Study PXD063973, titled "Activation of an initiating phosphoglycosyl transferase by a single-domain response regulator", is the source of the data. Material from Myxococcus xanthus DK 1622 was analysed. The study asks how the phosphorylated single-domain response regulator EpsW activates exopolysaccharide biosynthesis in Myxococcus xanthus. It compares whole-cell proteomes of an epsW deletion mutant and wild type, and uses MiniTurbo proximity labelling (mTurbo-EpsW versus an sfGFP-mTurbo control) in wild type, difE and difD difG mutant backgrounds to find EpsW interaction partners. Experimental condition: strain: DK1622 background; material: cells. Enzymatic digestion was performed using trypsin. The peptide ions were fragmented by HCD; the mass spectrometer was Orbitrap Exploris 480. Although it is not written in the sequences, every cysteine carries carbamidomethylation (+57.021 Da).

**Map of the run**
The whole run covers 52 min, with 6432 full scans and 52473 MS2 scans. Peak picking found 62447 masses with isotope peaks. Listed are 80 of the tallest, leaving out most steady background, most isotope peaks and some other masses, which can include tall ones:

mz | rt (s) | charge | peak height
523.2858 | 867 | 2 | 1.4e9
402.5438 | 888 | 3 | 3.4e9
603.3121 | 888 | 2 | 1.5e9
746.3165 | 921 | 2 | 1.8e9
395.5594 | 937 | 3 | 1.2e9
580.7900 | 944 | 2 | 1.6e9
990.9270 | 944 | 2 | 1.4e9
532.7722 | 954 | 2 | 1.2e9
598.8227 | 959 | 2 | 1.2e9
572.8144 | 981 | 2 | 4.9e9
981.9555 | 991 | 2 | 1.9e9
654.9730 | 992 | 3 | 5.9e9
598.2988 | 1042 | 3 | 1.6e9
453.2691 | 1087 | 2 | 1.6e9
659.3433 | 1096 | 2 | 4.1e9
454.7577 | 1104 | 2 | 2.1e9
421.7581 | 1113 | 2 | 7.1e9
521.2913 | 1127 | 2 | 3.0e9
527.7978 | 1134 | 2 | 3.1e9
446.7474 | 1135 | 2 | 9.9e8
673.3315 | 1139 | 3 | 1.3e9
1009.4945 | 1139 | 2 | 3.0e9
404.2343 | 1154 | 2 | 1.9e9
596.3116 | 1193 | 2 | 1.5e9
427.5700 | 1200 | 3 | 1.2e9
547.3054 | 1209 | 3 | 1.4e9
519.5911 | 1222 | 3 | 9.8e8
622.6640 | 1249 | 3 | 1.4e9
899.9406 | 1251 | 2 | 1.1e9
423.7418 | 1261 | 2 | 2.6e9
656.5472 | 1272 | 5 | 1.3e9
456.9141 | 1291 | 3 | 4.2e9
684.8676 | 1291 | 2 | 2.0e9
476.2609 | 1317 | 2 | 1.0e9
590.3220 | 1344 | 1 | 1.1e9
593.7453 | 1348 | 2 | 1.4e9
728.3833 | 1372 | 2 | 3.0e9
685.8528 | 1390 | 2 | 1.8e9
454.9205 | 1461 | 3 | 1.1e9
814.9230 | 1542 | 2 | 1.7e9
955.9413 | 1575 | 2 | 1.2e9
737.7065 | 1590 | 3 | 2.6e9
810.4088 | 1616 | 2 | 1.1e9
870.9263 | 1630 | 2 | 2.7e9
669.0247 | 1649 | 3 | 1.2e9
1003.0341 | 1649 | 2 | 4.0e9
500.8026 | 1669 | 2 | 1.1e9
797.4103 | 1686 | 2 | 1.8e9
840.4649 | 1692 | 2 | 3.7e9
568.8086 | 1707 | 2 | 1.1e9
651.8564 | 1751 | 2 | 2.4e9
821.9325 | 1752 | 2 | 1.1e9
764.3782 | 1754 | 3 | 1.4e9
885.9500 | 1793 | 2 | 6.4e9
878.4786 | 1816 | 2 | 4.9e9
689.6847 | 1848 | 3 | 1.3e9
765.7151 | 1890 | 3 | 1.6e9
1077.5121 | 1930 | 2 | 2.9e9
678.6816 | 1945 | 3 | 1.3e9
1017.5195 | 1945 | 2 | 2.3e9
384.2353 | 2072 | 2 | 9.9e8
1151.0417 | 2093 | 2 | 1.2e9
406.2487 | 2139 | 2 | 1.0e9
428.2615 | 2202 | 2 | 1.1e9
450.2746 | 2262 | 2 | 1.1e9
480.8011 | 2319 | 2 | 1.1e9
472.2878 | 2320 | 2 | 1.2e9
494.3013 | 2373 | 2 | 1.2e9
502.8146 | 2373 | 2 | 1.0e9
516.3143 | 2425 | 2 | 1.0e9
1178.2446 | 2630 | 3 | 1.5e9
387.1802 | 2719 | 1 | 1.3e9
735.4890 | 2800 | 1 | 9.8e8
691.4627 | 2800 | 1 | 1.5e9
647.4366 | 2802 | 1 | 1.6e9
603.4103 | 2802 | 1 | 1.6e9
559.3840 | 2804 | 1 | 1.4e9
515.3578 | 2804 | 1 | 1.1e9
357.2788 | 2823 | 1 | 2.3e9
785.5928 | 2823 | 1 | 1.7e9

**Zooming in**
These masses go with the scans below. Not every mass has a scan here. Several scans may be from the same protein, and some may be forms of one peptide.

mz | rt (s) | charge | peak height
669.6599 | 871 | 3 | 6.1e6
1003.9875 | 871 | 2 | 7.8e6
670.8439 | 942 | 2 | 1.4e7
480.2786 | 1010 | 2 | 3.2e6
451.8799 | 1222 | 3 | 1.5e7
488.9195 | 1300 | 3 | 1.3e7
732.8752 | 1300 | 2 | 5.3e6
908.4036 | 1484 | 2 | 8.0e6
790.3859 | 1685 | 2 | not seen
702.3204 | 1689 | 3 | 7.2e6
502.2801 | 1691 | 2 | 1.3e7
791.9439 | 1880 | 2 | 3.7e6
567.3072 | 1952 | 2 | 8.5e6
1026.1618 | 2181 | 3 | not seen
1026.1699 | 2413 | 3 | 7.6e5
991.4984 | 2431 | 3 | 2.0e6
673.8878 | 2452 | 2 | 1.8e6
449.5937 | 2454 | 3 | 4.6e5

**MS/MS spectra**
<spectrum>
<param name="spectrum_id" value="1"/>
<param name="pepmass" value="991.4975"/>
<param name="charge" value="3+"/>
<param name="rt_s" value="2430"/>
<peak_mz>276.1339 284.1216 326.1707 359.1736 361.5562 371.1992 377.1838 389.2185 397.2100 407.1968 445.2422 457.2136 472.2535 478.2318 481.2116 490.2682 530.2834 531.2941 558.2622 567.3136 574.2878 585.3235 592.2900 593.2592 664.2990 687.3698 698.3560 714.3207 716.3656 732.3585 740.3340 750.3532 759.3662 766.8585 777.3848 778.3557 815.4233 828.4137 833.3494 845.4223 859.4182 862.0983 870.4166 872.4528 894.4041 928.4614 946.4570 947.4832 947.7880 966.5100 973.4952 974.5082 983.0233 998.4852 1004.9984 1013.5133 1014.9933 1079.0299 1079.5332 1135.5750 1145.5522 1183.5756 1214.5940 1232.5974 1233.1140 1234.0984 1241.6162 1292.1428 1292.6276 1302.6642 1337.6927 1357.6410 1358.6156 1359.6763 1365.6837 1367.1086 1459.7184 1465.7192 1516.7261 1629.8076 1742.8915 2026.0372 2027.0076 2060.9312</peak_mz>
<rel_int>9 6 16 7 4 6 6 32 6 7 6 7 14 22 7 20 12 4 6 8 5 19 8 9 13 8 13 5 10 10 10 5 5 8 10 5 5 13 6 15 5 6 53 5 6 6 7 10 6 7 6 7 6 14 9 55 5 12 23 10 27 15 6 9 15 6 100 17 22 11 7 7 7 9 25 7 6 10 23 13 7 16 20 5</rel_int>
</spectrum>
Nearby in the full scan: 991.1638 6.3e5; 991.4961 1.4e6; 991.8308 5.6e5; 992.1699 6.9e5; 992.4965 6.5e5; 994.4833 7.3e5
Marked peaks:
  530.2834 y4
  870.4166 y7 +PQD
  998.4852 y8 +Q
  1145.5522 y9 +F
  1459.7184 y12 +TNV
  1516.7261 y13 +G
  1629.8076 y14 +L
  1742.8915 y15 +I
  2026.0372 y18 +PAD
  1013.5133 y18^2
  1079.0299 y19^2 +M
  1135.5750 y20^2 +L
  1241.6162 y22^2 +PD
  1292.1428 y23^2 +T
  1365.6837 y24^2 +F
  389.2185 b3 +IQF
  490.2682 b4 +T
  815.4233 b7 +PDL
  946.4570 b8 +M
  750.3532 y13-NH3^2
  1004.9984 y18-NH3^2
  1232.5974 y22-H2O^2
  1233.1140 y22-NH3^2
  472.2535 b4-H2O
  928.4614 b8-H2O
  276.1339 internal QF
  326.1707 internal PDL
  359.1736 internal QFT-H2O
  377.1838 internal QFT
  397.2100 internal PADI
  457.2136 internal PDLM
  567.3136 internal PADILG
  1079.5332 y19^2 M+1
Interpretation: IQFTPDLMPADILGTNVFQPQDHAFR at M+1
Confidence: 0.99
Protein: ATPase, AAA family (MXAN_4678, Q1D3C9)

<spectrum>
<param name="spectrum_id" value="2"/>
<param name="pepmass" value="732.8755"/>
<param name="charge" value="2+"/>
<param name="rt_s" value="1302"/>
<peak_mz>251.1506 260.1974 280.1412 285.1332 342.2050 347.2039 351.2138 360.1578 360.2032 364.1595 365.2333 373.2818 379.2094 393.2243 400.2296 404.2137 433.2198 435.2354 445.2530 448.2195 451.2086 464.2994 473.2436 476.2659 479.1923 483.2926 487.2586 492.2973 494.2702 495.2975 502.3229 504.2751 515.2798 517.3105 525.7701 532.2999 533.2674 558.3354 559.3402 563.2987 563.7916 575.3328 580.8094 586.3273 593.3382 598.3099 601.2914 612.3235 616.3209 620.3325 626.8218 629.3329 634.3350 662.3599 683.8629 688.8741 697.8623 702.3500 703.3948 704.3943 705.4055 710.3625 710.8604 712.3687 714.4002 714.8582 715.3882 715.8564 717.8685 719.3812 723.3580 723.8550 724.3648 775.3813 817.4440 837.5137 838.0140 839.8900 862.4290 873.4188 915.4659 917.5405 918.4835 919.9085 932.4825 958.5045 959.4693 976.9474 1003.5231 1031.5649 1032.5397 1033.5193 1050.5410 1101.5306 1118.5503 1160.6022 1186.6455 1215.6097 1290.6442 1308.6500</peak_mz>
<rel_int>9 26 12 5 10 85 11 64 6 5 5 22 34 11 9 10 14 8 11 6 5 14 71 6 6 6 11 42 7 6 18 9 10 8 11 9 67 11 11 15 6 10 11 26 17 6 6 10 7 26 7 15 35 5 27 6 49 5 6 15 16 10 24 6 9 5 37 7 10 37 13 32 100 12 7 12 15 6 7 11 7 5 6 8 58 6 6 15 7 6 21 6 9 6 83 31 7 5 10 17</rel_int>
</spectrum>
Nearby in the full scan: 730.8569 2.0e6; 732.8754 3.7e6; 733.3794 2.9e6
Marked peaks:
  347.2039 y3 +TAR
  533.2674 y5 +AD
  862.4290 y8 +TLD
  1032.5397 y10 +GL
  1308.6500 y12 +FE
  433.2198 b3 +RFE
  817.4440 b7
  932.4825 b8 +D
  1003.5231 b9 +A
  1118.5503 b10 +D
  1290.6442 b12 +TA
  400.2296 b7-H2O^2
  915.4659 b8-NH3
  1101.5306 b10-NH3
  601.2914 b11-H2O^2
  724.3648 prec-NH3^2
Interpretation: RFEGLTLDADTAR
Confidence: 0.99
Protein: Peptidyl-dipeptidase A (MXAN_3581, Q1D6F2)

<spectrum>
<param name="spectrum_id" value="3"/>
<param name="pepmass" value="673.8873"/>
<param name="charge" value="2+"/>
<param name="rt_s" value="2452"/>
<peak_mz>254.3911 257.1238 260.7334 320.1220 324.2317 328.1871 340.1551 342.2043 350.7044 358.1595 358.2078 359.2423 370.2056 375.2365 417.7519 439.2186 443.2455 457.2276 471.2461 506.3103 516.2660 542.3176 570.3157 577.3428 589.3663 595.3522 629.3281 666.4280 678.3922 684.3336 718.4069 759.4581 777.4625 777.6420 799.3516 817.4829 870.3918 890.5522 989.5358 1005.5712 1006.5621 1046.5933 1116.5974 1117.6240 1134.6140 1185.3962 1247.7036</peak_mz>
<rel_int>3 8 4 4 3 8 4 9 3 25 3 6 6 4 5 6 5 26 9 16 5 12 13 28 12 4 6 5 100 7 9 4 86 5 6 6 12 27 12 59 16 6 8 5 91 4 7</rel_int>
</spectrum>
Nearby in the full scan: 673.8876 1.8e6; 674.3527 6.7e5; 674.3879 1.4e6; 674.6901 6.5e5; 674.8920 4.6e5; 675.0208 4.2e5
Marked peaks:
  359.2423 y3 +LAR
  506.3103 y4 +F
  577.3428 y5 +A
  678.3922 y6 +T
  777.4625 y7 +V
  890.5522 y8 +L
  1005.5712 y9 +D
  1134.6140 y10 +E
  1247.7036 y11 +L
  342.2043 b3 +VLE
  457.2276 b4 +D
  570.3157 b5 +L
  759.4581 y7-H2O
  1116.5974 y10-H2O
  439.2186 b4-H2O
  542.3176 a5
  328.1871 internal DLV
  358.1595 internal LED
  471.2461 internal LEDL
Interpretation: VLEDLVTAFLAR
Confidence: 0.99
Protein: ATPase, AAA family (MXAN_4678, Q1D3C9)
Apparently also in the isolation window: TATELIQQFGDVETLLSR (3+), giving y3 375.2365, b5 516.2660, y5 589.3663, y6 718.4069, y7 817.4829

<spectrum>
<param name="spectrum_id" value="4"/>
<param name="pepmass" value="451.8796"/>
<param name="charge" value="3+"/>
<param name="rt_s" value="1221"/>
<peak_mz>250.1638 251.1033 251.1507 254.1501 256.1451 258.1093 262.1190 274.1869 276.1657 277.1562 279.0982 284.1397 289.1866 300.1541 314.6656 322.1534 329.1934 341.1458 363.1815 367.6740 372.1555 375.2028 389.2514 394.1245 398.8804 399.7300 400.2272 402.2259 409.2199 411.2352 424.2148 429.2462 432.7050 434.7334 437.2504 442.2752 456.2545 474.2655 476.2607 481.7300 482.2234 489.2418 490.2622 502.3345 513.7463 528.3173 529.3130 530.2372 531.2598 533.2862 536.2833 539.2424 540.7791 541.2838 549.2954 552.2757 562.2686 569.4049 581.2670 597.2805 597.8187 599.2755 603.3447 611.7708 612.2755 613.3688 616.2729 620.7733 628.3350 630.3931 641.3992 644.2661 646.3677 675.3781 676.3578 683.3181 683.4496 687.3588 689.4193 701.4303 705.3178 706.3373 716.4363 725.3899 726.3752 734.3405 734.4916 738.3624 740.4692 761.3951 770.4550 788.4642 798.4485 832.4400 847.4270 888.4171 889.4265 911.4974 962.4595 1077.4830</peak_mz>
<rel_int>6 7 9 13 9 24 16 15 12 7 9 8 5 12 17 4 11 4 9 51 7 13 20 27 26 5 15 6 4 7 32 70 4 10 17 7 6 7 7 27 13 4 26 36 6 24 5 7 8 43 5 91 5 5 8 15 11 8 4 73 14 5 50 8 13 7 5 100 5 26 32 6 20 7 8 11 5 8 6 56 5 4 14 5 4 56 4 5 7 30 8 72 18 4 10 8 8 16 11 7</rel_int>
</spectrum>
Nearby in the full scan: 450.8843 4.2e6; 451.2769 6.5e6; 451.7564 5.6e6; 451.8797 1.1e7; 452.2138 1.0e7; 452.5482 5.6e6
Marked peaks:
  274.1869 y2 +VR
  437.2504 y3 +Y
  597.2805 y4 +C
  734.3405 y5 +H
  367.6740 y5^2
  847.4270 y6 +L
  424.2148 y6^2
  962.4595 y7 +D
  481.7300 y7^2
  1077.4830 y8 +D
  539.2424 y8^2
  620.7733 y9^2 +Y
  277.1562 b2 +LY
  530.2372 y8-H2O^2
  611.7708 y9-H2O^2
  394.1245 internal YDD
Interpretation: LYDDLHCYVR
Confidence: 0.99
Protein: Peptidyl-dipeptidase A (MXAN_3581, Q1D6F2)

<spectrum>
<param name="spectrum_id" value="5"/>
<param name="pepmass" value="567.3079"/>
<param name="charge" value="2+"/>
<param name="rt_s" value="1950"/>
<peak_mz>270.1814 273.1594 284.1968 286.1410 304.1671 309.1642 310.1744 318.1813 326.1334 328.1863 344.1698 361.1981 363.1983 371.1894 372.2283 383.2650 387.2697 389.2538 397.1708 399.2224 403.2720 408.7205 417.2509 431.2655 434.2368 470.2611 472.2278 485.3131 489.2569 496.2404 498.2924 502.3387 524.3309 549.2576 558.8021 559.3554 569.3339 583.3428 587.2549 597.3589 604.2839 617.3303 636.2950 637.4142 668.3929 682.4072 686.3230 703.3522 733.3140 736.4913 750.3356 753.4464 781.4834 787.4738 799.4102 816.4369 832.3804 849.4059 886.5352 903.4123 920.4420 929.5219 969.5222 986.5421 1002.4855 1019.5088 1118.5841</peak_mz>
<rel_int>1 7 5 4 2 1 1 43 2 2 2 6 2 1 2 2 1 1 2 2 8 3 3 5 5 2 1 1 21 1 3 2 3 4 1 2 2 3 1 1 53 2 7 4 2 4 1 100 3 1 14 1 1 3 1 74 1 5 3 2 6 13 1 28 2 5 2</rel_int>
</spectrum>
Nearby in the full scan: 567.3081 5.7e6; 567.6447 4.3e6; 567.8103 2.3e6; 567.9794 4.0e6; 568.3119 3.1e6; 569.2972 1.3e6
Marked peaks:
  361.1981 y2 +WR
  489.2569 y3 +Q
  604.2839 y4 +D
  703.3522 y5 +V
  816.4369 y6 +L
  408.7205 y6^2
  929.5219 y7 +L
  986.5421 y8 +G
  318.1813 b3 +FGL
  431.2655 b4 +L
  344.1698 y2-NH3
  472.2278 y3-NH3
  587.2549 y4-NH3
  686.3230 y5-NH3
  799.4102 y6-NH3
  969.5222 y8-NH3
  403.2720 a4
  284.1968 internal GLL
  328.1863 internal LVD
  383.2650 internal GLLV
Interpretation: FGLLVDQWR
Confidence: 0.99
Protein: Peptidyl-dipeptidase A (MXAN_3581, Q1D6F2)

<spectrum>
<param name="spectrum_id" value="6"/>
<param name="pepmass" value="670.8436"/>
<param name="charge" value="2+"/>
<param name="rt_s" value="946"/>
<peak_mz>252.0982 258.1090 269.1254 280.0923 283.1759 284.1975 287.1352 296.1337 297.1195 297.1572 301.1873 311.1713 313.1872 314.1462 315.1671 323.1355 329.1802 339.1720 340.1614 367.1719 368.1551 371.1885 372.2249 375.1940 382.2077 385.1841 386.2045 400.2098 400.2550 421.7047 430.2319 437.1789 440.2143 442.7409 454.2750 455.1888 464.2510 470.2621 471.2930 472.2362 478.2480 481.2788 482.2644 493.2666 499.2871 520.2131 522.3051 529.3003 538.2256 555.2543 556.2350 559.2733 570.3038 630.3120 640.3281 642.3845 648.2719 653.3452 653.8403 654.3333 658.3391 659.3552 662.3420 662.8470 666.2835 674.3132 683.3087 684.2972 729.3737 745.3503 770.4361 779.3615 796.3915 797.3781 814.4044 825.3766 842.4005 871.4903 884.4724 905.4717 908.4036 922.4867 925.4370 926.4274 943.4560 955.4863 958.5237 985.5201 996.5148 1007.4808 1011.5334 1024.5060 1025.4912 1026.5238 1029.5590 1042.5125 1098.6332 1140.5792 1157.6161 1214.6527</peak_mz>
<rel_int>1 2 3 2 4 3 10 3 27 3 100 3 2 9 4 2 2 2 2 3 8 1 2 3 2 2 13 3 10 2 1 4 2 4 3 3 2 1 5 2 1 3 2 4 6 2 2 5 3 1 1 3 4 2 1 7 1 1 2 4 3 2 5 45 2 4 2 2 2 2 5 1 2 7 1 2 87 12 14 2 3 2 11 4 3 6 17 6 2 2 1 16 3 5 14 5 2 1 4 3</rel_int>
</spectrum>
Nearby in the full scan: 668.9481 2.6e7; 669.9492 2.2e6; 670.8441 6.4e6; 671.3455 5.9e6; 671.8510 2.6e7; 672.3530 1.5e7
Marked peaks:
  674.3132 y6
  745.3503 y7 +A
  842.4005 y8 +P
  421.7047 y8^2
  955.4863 y9 +L
  478.2480 y9^2
  1026.5238 y10 +A
  315.1671 b3 +VSQ
  386.2045 b4 +A
  499.2871 b5 +L
  287.1352 y2-NH3
  825.3766 y8-NH3
  297.1572 b3-H2O
  481.2788 b5-H2O
  482.2644 b5-NH3
  471.2930 a5
  313.1872 internal QAL
Interpretation: VSQALPAPSDAER
Confidence: 0.99
Protein: Peptidyl-dipeptidase A (MXAN_3581, Q1D6F2)

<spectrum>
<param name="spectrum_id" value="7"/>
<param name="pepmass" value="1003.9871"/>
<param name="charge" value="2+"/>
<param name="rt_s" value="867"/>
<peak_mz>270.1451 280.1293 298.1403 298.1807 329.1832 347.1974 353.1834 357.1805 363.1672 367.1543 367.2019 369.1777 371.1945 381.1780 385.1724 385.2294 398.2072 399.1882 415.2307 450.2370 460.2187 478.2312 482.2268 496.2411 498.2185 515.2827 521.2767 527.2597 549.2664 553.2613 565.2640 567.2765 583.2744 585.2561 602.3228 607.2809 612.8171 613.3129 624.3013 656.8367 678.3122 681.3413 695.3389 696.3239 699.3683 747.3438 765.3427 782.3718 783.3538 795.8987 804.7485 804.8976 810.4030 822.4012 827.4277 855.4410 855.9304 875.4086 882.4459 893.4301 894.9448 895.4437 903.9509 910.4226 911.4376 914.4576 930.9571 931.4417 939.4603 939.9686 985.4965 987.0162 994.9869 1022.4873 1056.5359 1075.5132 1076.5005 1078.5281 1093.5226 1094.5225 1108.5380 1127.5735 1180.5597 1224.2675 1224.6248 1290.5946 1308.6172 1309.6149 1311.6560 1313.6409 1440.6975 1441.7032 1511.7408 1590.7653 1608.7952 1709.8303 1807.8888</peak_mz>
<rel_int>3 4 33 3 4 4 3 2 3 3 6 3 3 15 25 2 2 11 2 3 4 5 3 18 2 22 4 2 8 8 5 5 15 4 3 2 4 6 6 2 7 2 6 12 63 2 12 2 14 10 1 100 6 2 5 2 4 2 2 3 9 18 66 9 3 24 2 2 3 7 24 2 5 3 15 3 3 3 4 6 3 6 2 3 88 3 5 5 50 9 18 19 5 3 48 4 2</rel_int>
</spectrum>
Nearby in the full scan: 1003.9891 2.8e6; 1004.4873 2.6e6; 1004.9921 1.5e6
Marked peaks:
  347.1974 y3 +EAK
  515.2827 y5 +PA
  602.3228 y6 +S
  699.3683 y7 +P
  827.4277 y8 +Q
  914.4576 y9 +S
  985.4965 y10 +A
  1056.5359 y11 +A
  1127.5735 y12 +A
  1224.6248 y13 +P
  612.8171 y13^2
  1311.6560 y14 +S
  1440.6975 y15 +E
  1511.7408 y16 +A
  1608.7952 y17 +P
  804.8976 y17^2
  1709.8303 y18 +T
  903.9509 y19^2 +P
  939.4603 y20^2 +A
  298.1403 b3 +EAP
  399.1882 b4 +T
  496.2411 b5 +P
  567.2765 b6 +A
  696.3239 b7 +E
  783.3538 b8 +S
  1022.4873 b11 +PAA
  1093.5226 b12 +A
  1180.5597 b13 +S
  1308.6172 b14 +Q
  329.1832 y3-H2O
  810.4030 y8-NH3
  1590.7653 y17-H2O
  795.8987 y17-H2O^2
  894.9448 y19-H2O^2
  895.4437 y19-NH3^2
  930.9571 y20-NH3^2
  280.1293 b3-H2O
  381.1780 b4-H2O
  478.2312 b5-H2O
  549.2664 b6-H2O
  678.3122 b7-H2O
  765.3427 b8-H2O
  1075.5132 b12-H2O
  1290.5946 b14-H2O
  270.1451 a3
  371.1945 a4
  994.9869 prec-H2O^2
  353.1834 internal PSPA
  369.1777 internal PAEA
  385.1724 internal PAES
  398.2072 internal PAAAS
  482.2268 internal PAESP
  553.2613 internal PAESPA
  583.2744 internal PTPAES
  613.3129 y13^2 M+1
  939.9686 y20^2 M+1
  1309.6149 b14 M+1
  1441.7032 y15 M+1
Interpretation: EAPTPAESPAAASQPSPAEAK
Confidence: 0.99
Protein: Peptidyl-dipeptidase A (MXAN_3581, Q1D6F2)

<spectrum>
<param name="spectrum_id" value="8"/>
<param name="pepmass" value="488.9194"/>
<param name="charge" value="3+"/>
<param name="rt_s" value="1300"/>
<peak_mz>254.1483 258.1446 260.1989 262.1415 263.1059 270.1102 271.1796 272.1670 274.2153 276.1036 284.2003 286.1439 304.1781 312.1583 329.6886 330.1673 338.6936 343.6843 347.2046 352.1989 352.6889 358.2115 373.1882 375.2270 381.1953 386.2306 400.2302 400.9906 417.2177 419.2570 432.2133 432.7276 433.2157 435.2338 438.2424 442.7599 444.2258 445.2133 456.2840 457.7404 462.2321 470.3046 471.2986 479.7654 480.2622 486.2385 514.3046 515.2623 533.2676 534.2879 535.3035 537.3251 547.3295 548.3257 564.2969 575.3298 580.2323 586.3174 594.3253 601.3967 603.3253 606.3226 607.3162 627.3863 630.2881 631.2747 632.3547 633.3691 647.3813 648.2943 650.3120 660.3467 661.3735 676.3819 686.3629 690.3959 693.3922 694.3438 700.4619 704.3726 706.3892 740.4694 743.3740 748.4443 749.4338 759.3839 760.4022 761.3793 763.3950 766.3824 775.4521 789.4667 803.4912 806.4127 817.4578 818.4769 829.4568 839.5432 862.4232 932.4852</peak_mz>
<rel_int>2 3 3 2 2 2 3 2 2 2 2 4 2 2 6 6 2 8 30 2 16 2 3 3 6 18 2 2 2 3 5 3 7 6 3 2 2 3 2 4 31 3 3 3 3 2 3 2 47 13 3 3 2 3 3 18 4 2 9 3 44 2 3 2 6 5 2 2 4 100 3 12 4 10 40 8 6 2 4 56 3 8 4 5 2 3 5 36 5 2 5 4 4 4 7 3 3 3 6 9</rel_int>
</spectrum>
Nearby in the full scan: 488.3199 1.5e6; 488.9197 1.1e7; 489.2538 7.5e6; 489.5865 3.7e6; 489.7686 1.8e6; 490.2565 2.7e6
Same neutral mass as scan 2, in a different charge state and at about the same time. Recurring here: scan 2's b3, b7, b8, y3, y5 and y8.
Marked peaks:
  347.2046 y3 +TAR
  462.2321 y4 +D
  533.2676 y5 +A
  648.2943 y6 +D
  761.3793 y7 +L
  381.1953 y7^2
  862.4232 y8 +T
  304.1781 b2 +RF
  433.2157 b3 +E
  603.3253 b5 +GL
  704.3726 b6 +T
  352.6889 b6^2
  817.4578 b7 +L
  932.4852 b8 +D
  444.2258 y4-H2O
  515.2623 y5-H2O
  630.2881 y6-H2O
  631.2747 y6-NH3
  743.3740 y7-H2O
  686.3629 b6-H2O
  343.6843 b6-H2O^2
  400.2302 b7-H2O^2
  457.7404 b8-H2O^2
  575.3298 a5
  676.3819 a6
  789.4667 a7
  312.1583 internal TLD-H2O
  330.1673 internal TLD
Interpretation: RFEGLTLDADTAR
Confidence: 0.99
Protein: Peptidyl-dipeptidase A (MXAN_3581, Q1D6F2)

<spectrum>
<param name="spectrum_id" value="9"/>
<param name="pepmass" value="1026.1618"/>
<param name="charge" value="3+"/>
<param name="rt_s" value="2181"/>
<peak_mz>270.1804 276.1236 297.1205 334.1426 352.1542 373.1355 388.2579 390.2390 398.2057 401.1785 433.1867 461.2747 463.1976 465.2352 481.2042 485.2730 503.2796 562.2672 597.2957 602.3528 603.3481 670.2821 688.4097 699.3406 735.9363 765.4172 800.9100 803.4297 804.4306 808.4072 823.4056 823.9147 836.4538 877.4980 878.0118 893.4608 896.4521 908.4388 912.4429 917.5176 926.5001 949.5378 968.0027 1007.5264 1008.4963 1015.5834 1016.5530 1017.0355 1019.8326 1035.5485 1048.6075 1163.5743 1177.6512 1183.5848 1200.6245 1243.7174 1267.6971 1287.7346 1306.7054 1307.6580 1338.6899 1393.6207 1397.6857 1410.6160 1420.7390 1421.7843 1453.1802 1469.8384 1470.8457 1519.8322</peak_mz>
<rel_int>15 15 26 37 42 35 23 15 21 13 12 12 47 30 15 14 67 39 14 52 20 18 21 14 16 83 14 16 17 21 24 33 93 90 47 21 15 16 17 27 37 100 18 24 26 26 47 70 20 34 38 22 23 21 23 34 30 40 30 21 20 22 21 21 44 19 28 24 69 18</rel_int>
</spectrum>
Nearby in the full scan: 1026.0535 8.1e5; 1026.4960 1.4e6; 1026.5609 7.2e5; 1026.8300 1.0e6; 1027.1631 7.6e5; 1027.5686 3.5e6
Marked peaks:
  388.2579 y4
  503.2796 y5 +N(deam)
  602.3528 y6 +V
  765.4172 y7 +Y
  836.4538 y8 +A
  949.5378 y9 +L
  1048.6075 y10 +V
  1177.6512 y11 +E
  1306.7054 y12 +E
  1420.7390 y13 +N
  352.1542 b3 +STY
  465.2352 b4 +I
  1410.6160 b13
  334.1426 b3-H2O
  373.1355 internal NEE
Interpretation: STYITDDTEQNAAFVNEEVLAYVN(deam)GAIK
Confidence: 0.90
Protein: Peptidyl-dipeptidase A (MXAN_3581, Q1D6F2)

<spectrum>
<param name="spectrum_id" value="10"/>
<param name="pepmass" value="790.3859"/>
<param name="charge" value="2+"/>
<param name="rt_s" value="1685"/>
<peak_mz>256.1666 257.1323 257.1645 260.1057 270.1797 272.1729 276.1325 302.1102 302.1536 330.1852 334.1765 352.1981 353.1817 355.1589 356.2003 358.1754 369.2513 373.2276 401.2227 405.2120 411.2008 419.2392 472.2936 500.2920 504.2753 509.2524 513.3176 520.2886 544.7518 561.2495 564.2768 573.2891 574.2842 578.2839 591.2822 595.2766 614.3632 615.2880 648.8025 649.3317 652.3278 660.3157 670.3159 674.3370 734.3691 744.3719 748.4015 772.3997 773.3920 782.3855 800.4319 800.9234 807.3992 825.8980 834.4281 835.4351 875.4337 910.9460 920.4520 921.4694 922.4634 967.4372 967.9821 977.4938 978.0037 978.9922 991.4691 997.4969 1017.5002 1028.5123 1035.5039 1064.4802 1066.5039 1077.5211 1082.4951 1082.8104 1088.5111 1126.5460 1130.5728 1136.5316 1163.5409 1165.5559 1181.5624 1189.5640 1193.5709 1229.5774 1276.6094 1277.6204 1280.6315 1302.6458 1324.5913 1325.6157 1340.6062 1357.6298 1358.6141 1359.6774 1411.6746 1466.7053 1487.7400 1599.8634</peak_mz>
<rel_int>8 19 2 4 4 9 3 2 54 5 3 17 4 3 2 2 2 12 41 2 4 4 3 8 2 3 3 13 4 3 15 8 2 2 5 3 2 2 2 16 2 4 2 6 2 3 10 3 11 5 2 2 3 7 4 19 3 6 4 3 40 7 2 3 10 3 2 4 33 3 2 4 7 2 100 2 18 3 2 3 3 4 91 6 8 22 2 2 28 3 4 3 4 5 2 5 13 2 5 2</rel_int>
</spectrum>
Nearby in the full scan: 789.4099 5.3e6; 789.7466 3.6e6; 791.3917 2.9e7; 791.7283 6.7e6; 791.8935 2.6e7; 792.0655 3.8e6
Marked peaks:
  573.2891 y5
  674.3370 y6 +T
  1035.5039 y9 +DFV
  1193.5709 y11 +GT
  256.1666 b3 +AAL
  1017.5002 y9-H2O
  509.2524 y9-H2O^2
Interpretation: AALMGTDFVTPDDVK
Confidence: 0.90
Protein: ATPase, AAA family (MXAN_4678, Q1D3C9)

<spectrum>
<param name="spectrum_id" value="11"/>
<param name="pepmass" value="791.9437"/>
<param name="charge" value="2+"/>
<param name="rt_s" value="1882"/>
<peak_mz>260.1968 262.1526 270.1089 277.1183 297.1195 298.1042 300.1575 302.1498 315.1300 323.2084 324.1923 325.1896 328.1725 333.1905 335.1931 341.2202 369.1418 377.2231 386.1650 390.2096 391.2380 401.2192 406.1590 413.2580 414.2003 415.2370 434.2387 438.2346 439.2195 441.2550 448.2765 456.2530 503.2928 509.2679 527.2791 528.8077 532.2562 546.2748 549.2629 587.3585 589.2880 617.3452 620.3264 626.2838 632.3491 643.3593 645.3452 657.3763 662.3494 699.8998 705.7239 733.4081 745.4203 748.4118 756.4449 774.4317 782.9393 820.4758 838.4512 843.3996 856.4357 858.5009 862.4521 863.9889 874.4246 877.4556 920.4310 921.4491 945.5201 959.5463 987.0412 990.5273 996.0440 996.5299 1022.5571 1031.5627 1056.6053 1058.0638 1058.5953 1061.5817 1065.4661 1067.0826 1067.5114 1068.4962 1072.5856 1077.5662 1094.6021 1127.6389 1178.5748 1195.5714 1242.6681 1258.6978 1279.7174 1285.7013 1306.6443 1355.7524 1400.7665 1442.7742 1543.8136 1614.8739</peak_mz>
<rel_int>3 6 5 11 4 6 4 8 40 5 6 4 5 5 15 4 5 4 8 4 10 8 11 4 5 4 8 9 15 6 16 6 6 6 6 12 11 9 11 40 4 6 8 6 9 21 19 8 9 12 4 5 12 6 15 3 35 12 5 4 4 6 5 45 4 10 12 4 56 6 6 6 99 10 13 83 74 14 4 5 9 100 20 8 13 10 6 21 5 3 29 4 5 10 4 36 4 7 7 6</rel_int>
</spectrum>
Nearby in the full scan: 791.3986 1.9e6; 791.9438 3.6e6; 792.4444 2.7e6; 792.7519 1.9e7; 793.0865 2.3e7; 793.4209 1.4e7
Marked peaks:
  262.1526 y2 +SR
  390.2096 y3 +Q
  503.2928 y4 +L
  745.4203 y6 +LE
  858.5009 y7 +L
  959.5463 y8 +T
  1056.6053 y9 +P
  528.8077 y9^2
  1127.6389 y10 +A
  1242.6681 y11 +D
  1355.7524 y12 +L
  341.2202 b3 +QVL
  456.2530 b4 +D
  527.2791 b5 +A
  838.4512 b8 +PTL
  323.2084 b3-H2O
  324.1923 b3-NH3
  438.2346 b4-H2O
  439.2195 b4-NH3
  509.2679 b5-H2O
  782.9393 prec-H2O^2
  300.1575 internal LDA
Interpretation: QVLDAPTLLELQSR
Confidence: 0.99
Protein: ATPase, AAA family (MXAN_4678, Q1D3C9)
Apparently also in the isolation window: DQAATYSQLLGRPIEIGDISTK (3+), giving b3 315.1300, y3 335.1931, b4 386.1650, y4 448.2765, y6 620.3264, y7 733.4081, y8 862.4521, y10 1072.5856

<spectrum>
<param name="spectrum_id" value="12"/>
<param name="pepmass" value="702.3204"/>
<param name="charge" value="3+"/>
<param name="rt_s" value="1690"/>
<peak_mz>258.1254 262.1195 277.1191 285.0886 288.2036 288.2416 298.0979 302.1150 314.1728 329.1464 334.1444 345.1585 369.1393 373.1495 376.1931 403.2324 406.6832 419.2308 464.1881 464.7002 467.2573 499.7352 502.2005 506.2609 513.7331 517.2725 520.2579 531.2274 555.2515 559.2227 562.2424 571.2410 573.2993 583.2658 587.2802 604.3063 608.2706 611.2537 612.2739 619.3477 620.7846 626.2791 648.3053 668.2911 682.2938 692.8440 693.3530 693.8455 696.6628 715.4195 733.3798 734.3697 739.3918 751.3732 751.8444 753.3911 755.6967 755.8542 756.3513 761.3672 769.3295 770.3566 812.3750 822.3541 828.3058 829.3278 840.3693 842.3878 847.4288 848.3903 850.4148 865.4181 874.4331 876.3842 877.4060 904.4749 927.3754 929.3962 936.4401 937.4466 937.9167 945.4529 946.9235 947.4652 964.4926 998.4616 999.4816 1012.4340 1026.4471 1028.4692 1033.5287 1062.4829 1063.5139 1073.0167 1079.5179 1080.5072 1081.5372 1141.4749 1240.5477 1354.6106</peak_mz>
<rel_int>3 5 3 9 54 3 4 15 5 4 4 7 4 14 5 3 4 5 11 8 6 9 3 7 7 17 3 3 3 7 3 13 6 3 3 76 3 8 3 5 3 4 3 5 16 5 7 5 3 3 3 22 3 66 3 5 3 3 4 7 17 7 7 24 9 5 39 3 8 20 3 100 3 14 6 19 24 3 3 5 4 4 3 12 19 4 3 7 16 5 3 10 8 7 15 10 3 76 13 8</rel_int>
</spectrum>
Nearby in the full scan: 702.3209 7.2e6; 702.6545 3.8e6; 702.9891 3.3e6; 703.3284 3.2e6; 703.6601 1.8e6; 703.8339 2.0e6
Marked peaks:
  288.2036 y2 +LR
  403.2324 y3 +D
  517.2725 y4 +N
  604.3063 y5 +S
  751.3732 y6 +F
  376.1931 y6^2
  865.4181 y7 +N
  964.4926 y8 +V
  1079.5179 y9 +D
  314.1728 b3 +DVV
  611.2537 b5 +CH
  682.2938 b6 +A
  769.3295 b7 +S
  840.3693 b8 +A
  1026.4471 b9 +W
  513.7331 b9^2
  1141.4749 b10 +D
  571.2410 b10^2
  1240.5477 b11 +V
  620.7846 b11^2
  1354.6106 b12 +N
  587.2802 y5-NH3
  848.3903 y7-NH3
  947.4652 y8-NH3
  1062.4829 y9-NH3
  822.3541 b8-H2O
  562.2424 b10-H2O^2
  583.2658 a5
  812.3750 a8
  258.1254 internal AW
  262.1195 internal NF
  298.0979 internal CH
  302.1150 internal WD
  329.1464 internal DVN
  345.1585 internal SAW
  373.1495 internal AWD
Interpretation: DVVCHASAWDVNFSNDLR
Confidence: 0.99
Protein: Peptidyl-dipeptidase A (MXAN_3581, Q1D6F2)

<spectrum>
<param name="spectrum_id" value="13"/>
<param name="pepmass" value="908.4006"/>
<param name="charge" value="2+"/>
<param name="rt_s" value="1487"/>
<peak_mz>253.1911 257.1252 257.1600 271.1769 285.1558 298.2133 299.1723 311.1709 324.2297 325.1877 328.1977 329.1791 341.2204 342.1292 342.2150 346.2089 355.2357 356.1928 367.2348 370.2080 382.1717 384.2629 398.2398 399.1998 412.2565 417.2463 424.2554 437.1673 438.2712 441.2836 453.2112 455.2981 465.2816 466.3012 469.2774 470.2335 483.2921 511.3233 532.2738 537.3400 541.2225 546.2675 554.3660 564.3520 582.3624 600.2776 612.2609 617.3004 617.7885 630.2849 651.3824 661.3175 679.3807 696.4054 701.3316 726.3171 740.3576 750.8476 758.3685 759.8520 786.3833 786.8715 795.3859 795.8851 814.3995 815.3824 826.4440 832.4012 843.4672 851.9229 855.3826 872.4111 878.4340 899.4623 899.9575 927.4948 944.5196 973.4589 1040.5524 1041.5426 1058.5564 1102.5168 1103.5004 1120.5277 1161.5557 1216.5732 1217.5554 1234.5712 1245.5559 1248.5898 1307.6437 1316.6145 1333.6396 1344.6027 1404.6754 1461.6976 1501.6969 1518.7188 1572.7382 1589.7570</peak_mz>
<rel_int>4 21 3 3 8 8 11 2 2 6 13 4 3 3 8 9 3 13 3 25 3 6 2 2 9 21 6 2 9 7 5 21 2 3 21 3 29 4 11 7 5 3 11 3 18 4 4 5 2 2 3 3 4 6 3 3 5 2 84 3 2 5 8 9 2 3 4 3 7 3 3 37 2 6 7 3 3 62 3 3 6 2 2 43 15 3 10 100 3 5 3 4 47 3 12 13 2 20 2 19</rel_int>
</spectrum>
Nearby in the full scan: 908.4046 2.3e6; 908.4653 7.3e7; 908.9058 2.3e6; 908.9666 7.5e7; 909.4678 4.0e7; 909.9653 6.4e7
Marked peaks:
  878.4340 y7
  1161.5557 y10 +PGE
  1248.5898 y11 +S
  437.1673 b4
Interpretation: SAYDMSPGEFEVEAQR
Confidence: 0.90
Protein: Peptidyl-dipeptidase A (MXAN_3581, Q1D6F2)

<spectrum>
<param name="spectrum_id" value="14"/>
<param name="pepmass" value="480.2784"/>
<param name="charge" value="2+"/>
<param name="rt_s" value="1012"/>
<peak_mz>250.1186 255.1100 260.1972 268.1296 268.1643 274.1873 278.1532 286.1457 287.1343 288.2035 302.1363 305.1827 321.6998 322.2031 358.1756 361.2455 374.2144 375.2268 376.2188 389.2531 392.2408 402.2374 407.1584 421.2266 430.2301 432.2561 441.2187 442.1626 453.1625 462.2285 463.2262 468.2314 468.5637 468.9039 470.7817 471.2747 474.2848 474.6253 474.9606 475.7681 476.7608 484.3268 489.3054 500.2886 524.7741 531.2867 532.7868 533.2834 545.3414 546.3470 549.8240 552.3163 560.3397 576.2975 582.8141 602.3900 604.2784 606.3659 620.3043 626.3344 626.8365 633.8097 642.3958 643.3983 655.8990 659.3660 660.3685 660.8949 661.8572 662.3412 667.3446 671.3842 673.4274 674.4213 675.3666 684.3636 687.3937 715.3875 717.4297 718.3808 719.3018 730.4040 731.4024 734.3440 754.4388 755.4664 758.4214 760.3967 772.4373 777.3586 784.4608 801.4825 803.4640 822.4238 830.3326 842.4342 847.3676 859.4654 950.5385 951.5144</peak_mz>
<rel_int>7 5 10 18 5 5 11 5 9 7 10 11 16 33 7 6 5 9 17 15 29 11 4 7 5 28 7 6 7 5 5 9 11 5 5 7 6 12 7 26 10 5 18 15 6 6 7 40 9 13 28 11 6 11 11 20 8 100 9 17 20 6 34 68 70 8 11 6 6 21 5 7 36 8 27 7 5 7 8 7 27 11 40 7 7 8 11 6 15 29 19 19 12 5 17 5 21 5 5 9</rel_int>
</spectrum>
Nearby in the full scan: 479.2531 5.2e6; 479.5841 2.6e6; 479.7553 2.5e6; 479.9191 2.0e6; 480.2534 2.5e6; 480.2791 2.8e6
Marked peaks:
  305.1827 y3 +ASK
  376.2188 y4 +A
  489.3054 y5 +L
  602.3900 y6 +L
  673.4274 y7 +A
  801.4825 y8 +Q
  287.1343 b3 +SAQ
  358.1756 b4 +A
  784.4608 y8-NH3
  392.2408 y8-H2O^2
  471.2747 prec-H2O^2
Interpretation: SAQALLAASK
Confidence: 0.90
Protein: ATPase, AAA family (MXAN_4678, Q1D3C9)
Apparently also in the isolation window: NASVDFKDQATLK (3+), giving y2 260.1972, y3 361.2455, y5 560.3397, y6 675.3666, y7 803.4640, y8 950.5385

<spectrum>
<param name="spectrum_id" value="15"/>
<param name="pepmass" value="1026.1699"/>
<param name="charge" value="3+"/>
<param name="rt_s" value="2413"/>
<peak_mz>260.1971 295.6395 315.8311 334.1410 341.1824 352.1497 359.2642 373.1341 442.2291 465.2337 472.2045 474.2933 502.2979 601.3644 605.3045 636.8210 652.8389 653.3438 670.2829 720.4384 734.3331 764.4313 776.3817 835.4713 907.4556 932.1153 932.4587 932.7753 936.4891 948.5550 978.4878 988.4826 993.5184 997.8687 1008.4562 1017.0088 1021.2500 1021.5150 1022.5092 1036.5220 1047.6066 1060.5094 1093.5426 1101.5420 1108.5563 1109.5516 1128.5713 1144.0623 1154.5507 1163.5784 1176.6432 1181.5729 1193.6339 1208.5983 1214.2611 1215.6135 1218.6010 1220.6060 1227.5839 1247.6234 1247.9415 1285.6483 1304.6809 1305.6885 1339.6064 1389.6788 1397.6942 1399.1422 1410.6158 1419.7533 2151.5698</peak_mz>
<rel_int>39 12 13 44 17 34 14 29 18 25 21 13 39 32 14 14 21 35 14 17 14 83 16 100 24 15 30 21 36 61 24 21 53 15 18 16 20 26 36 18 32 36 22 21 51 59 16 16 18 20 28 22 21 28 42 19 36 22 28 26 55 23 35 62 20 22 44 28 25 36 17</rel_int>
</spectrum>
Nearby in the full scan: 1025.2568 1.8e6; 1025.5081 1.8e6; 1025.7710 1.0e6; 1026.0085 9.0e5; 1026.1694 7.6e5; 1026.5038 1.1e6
Marked peaks:
  260.1971 y2 +IK
  502.2979 y5 +NGA
  601.3644 y6 +V
  764.4313 y7 +Y
  835.4713 y8 +A
  948.5550 y9 +L
  1047.6066 y10 +V
  1176.6432 y11 +E
  1305.6885 y12 +E
  653.3438 y12^2
  1419.7533 y13 +N
  352.1497 b3 +STY
  465.2337 b4 +I
  1410.6158 b13
  1017.0088 y19-NH3^2
  334.1410 b3-H2O
  373.1341 internal NEE
  472.2045 internal VNEE
Interpretation: STYITDDTEQNAAFVNEEVLAYVNGAIK at M+1
Confidence: 0.90
Protein: Peptidyl-dipeptidase A (MXAN_3581, Q1D6F2)

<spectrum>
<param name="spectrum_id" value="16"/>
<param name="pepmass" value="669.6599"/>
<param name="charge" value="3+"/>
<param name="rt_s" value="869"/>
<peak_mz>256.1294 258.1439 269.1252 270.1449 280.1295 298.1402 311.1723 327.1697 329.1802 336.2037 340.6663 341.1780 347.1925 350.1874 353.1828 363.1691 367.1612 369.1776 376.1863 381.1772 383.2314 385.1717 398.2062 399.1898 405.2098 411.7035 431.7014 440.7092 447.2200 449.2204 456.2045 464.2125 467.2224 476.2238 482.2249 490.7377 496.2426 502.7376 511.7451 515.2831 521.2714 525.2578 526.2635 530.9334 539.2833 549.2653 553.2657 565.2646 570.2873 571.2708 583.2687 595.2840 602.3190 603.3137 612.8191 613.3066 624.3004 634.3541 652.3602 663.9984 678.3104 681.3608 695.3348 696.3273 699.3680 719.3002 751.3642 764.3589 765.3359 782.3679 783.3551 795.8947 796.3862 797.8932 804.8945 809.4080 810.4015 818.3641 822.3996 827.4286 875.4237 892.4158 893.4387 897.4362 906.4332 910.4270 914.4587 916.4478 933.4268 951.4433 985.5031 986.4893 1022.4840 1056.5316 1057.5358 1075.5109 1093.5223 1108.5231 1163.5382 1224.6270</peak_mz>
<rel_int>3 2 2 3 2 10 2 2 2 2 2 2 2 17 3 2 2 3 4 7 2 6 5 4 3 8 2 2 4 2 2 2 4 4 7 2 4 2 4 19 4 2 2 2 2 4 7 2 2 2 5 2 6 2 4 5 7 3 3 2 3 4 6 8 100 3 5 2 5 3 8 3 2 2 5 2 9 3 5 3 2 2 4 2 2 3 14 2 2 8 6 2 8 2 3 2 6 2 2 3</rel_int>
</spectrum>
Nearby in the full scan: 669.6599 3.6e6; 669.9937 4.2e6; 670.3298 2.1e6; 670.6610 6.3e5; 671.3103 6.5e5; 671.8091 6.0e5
Same neutral mass as scan 7, at another charge and at about the same time. Recurring here: scan 7's y7, y8, y9, y10, y11, y13, y13^2 and y17^2.
Marked peaks:
  347.1925 y3 +EAK
  515.2831 y5 +PA
  258.1439 y5^2
  602.3190 y6 +S
  699.3680 y7 +P
  350.1874 y7^2
  827.4286 y8 +Q
  914.4587 y9 +S
  985.5031 y10 +A
  1056.5316 y11 +A
  1224.6270 y13 +PA
  612.8191 y13^2
  804.8945 y17^2
  298.1402 b3 +EAP
  399.1898 b4 +T
  496.2426 b5 +P
  696.3273 b7 +AE
  783.3551 b8 +S
  951.4433 b10 +PA
  1022.4840 b11 +A
  1093.5223 b12 +A
  329.1802 y3-H2O
  681.3608 y7-H2O
  341.1780 y7-H2O^2
  809.4080 y8-H2O
  810.4015 y8-NH3
  405.2098 y8-H2O^2
  897.4362 y9-NH3
  449.2204 y9-NH3^2
  795.8947 y17-H2O^2
  796.3862 y17-NH3^2
  280.1295 b3-H2O
  381.1772 b4-H2O
  549.2653 b6-H2O
  678.3104 b7-H2O
  765.3359 b8-H2O
  933.4268 b10-H2O
  1075.5109 b12-H2O
  270.1449 a3
  256.1294 internal SPA
  311.1723 internal PAAA
  327.1697 internal SPAA
  353.1828 internal PSPA
  369.1776 internal PAEA
  385.1717 internal PAES
  398.2062 internal PAAAS
  482.2249 internal PAESP
  526.2635 internal PAAASQ
  553.2657 internal PAESPA
  1057.5358 y11 M+1
Interpretation: EAPTPAESPAAASQPSPAEAK
Confidence: 0.99
Protein: Peptidyl-dipeptidase A (MXAN_3581, Q1D6F2)

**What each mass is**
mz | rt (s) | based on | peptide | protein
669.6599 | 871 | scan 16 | EAPTPAESPAAASQPSPAEAK | Peptidyl-dipeptidase A (Q1D6F2)
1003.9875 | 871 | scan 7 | EAPTPAESPAAASQPSPAEAK | Peptidyl-dipeptidase A (Q1D6F2)
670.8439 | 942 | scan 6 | VSQALPAPSDAER | Peptidyl-dipeptidase A (Q1D6F2)
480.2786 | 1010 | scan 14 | SAQALLAASK | ATPase, AAA family (Q1D3C9)
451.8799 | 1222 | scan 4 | LYDDLHCYVR | Peptidyl-dipeptidase A (Q1D6F2)
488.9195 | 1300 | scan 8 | RFEGLTLDADTAR | Peptidyl-dipeptidase A (Q1D6F2)
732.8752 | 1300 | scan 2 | RFEGLTLDADTAR | Peptidyl-dipeptidase A (Q1D6F2)
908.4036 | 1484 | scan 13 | SAYDMSPGEFEVEAQR | Peptidyl-dipeptidase A (Q1D6F2)
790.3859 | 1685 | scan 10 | AALMGTDFVTPDDVK | ATPase, AAA family (Q1D3C9)
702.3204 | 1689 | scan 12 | DVVCHASAWDVNFSNDLR | Peptidyl-dipeptidase A (Q1D6F2)
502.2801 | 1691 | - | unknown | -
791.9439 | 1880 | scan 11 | QVLDAPTLLELQSR | ATPase, AAA family (Q1D3C9)
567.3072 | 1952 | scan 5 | FGLLVDQWR | Peptidyl-dipeptidase A (Q1D6F2)
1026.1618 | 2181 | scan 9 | STYITDDTEQNAAFVNEEVLAYVN(deam)GAIK | Peptidyl-dipeptidase A (Q1D6F2)
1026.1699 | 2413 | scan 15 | STYITDDTEQNAAFVNEEVLAYVNGAIK at M+1 | Peptidyl-dipeptidase A (Q1D6F2)
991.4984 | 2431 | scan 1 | IQFTPDLMPADILGTNVFQPQDHAFR at M+1 | ATPase, AAA family (Q1D3C9)
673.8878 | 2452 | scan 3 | VLEDLVTAFLAR | ATPase, AAA family (Q1D3C9)
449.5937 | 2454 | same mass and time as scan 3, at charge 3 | VLEDLVTAFLAR | ATPase, AAA family (Q1D3C9)

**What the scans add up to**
- Scans 1, 3, 10, 11 and 14: 5 peptides of ATPase, AAA family (MXAN_4678, Q1D3C9). These scans cover residues 24-35, 66-91, 198-211, 246-255 and 258-272 of its 311 residues.
- Scans 2, 4, 5, 6, 7, 8, 9, 12, 13, 15 and 16: 8 peptides of Peptidyl-dipeptidase A (MXAN_3581, Q1D6F2). These scans cover residues 34-54, 79-106, 110-122, 129-141, 232-247, 255-264, 360-377 and 470-478 of its 624 residues.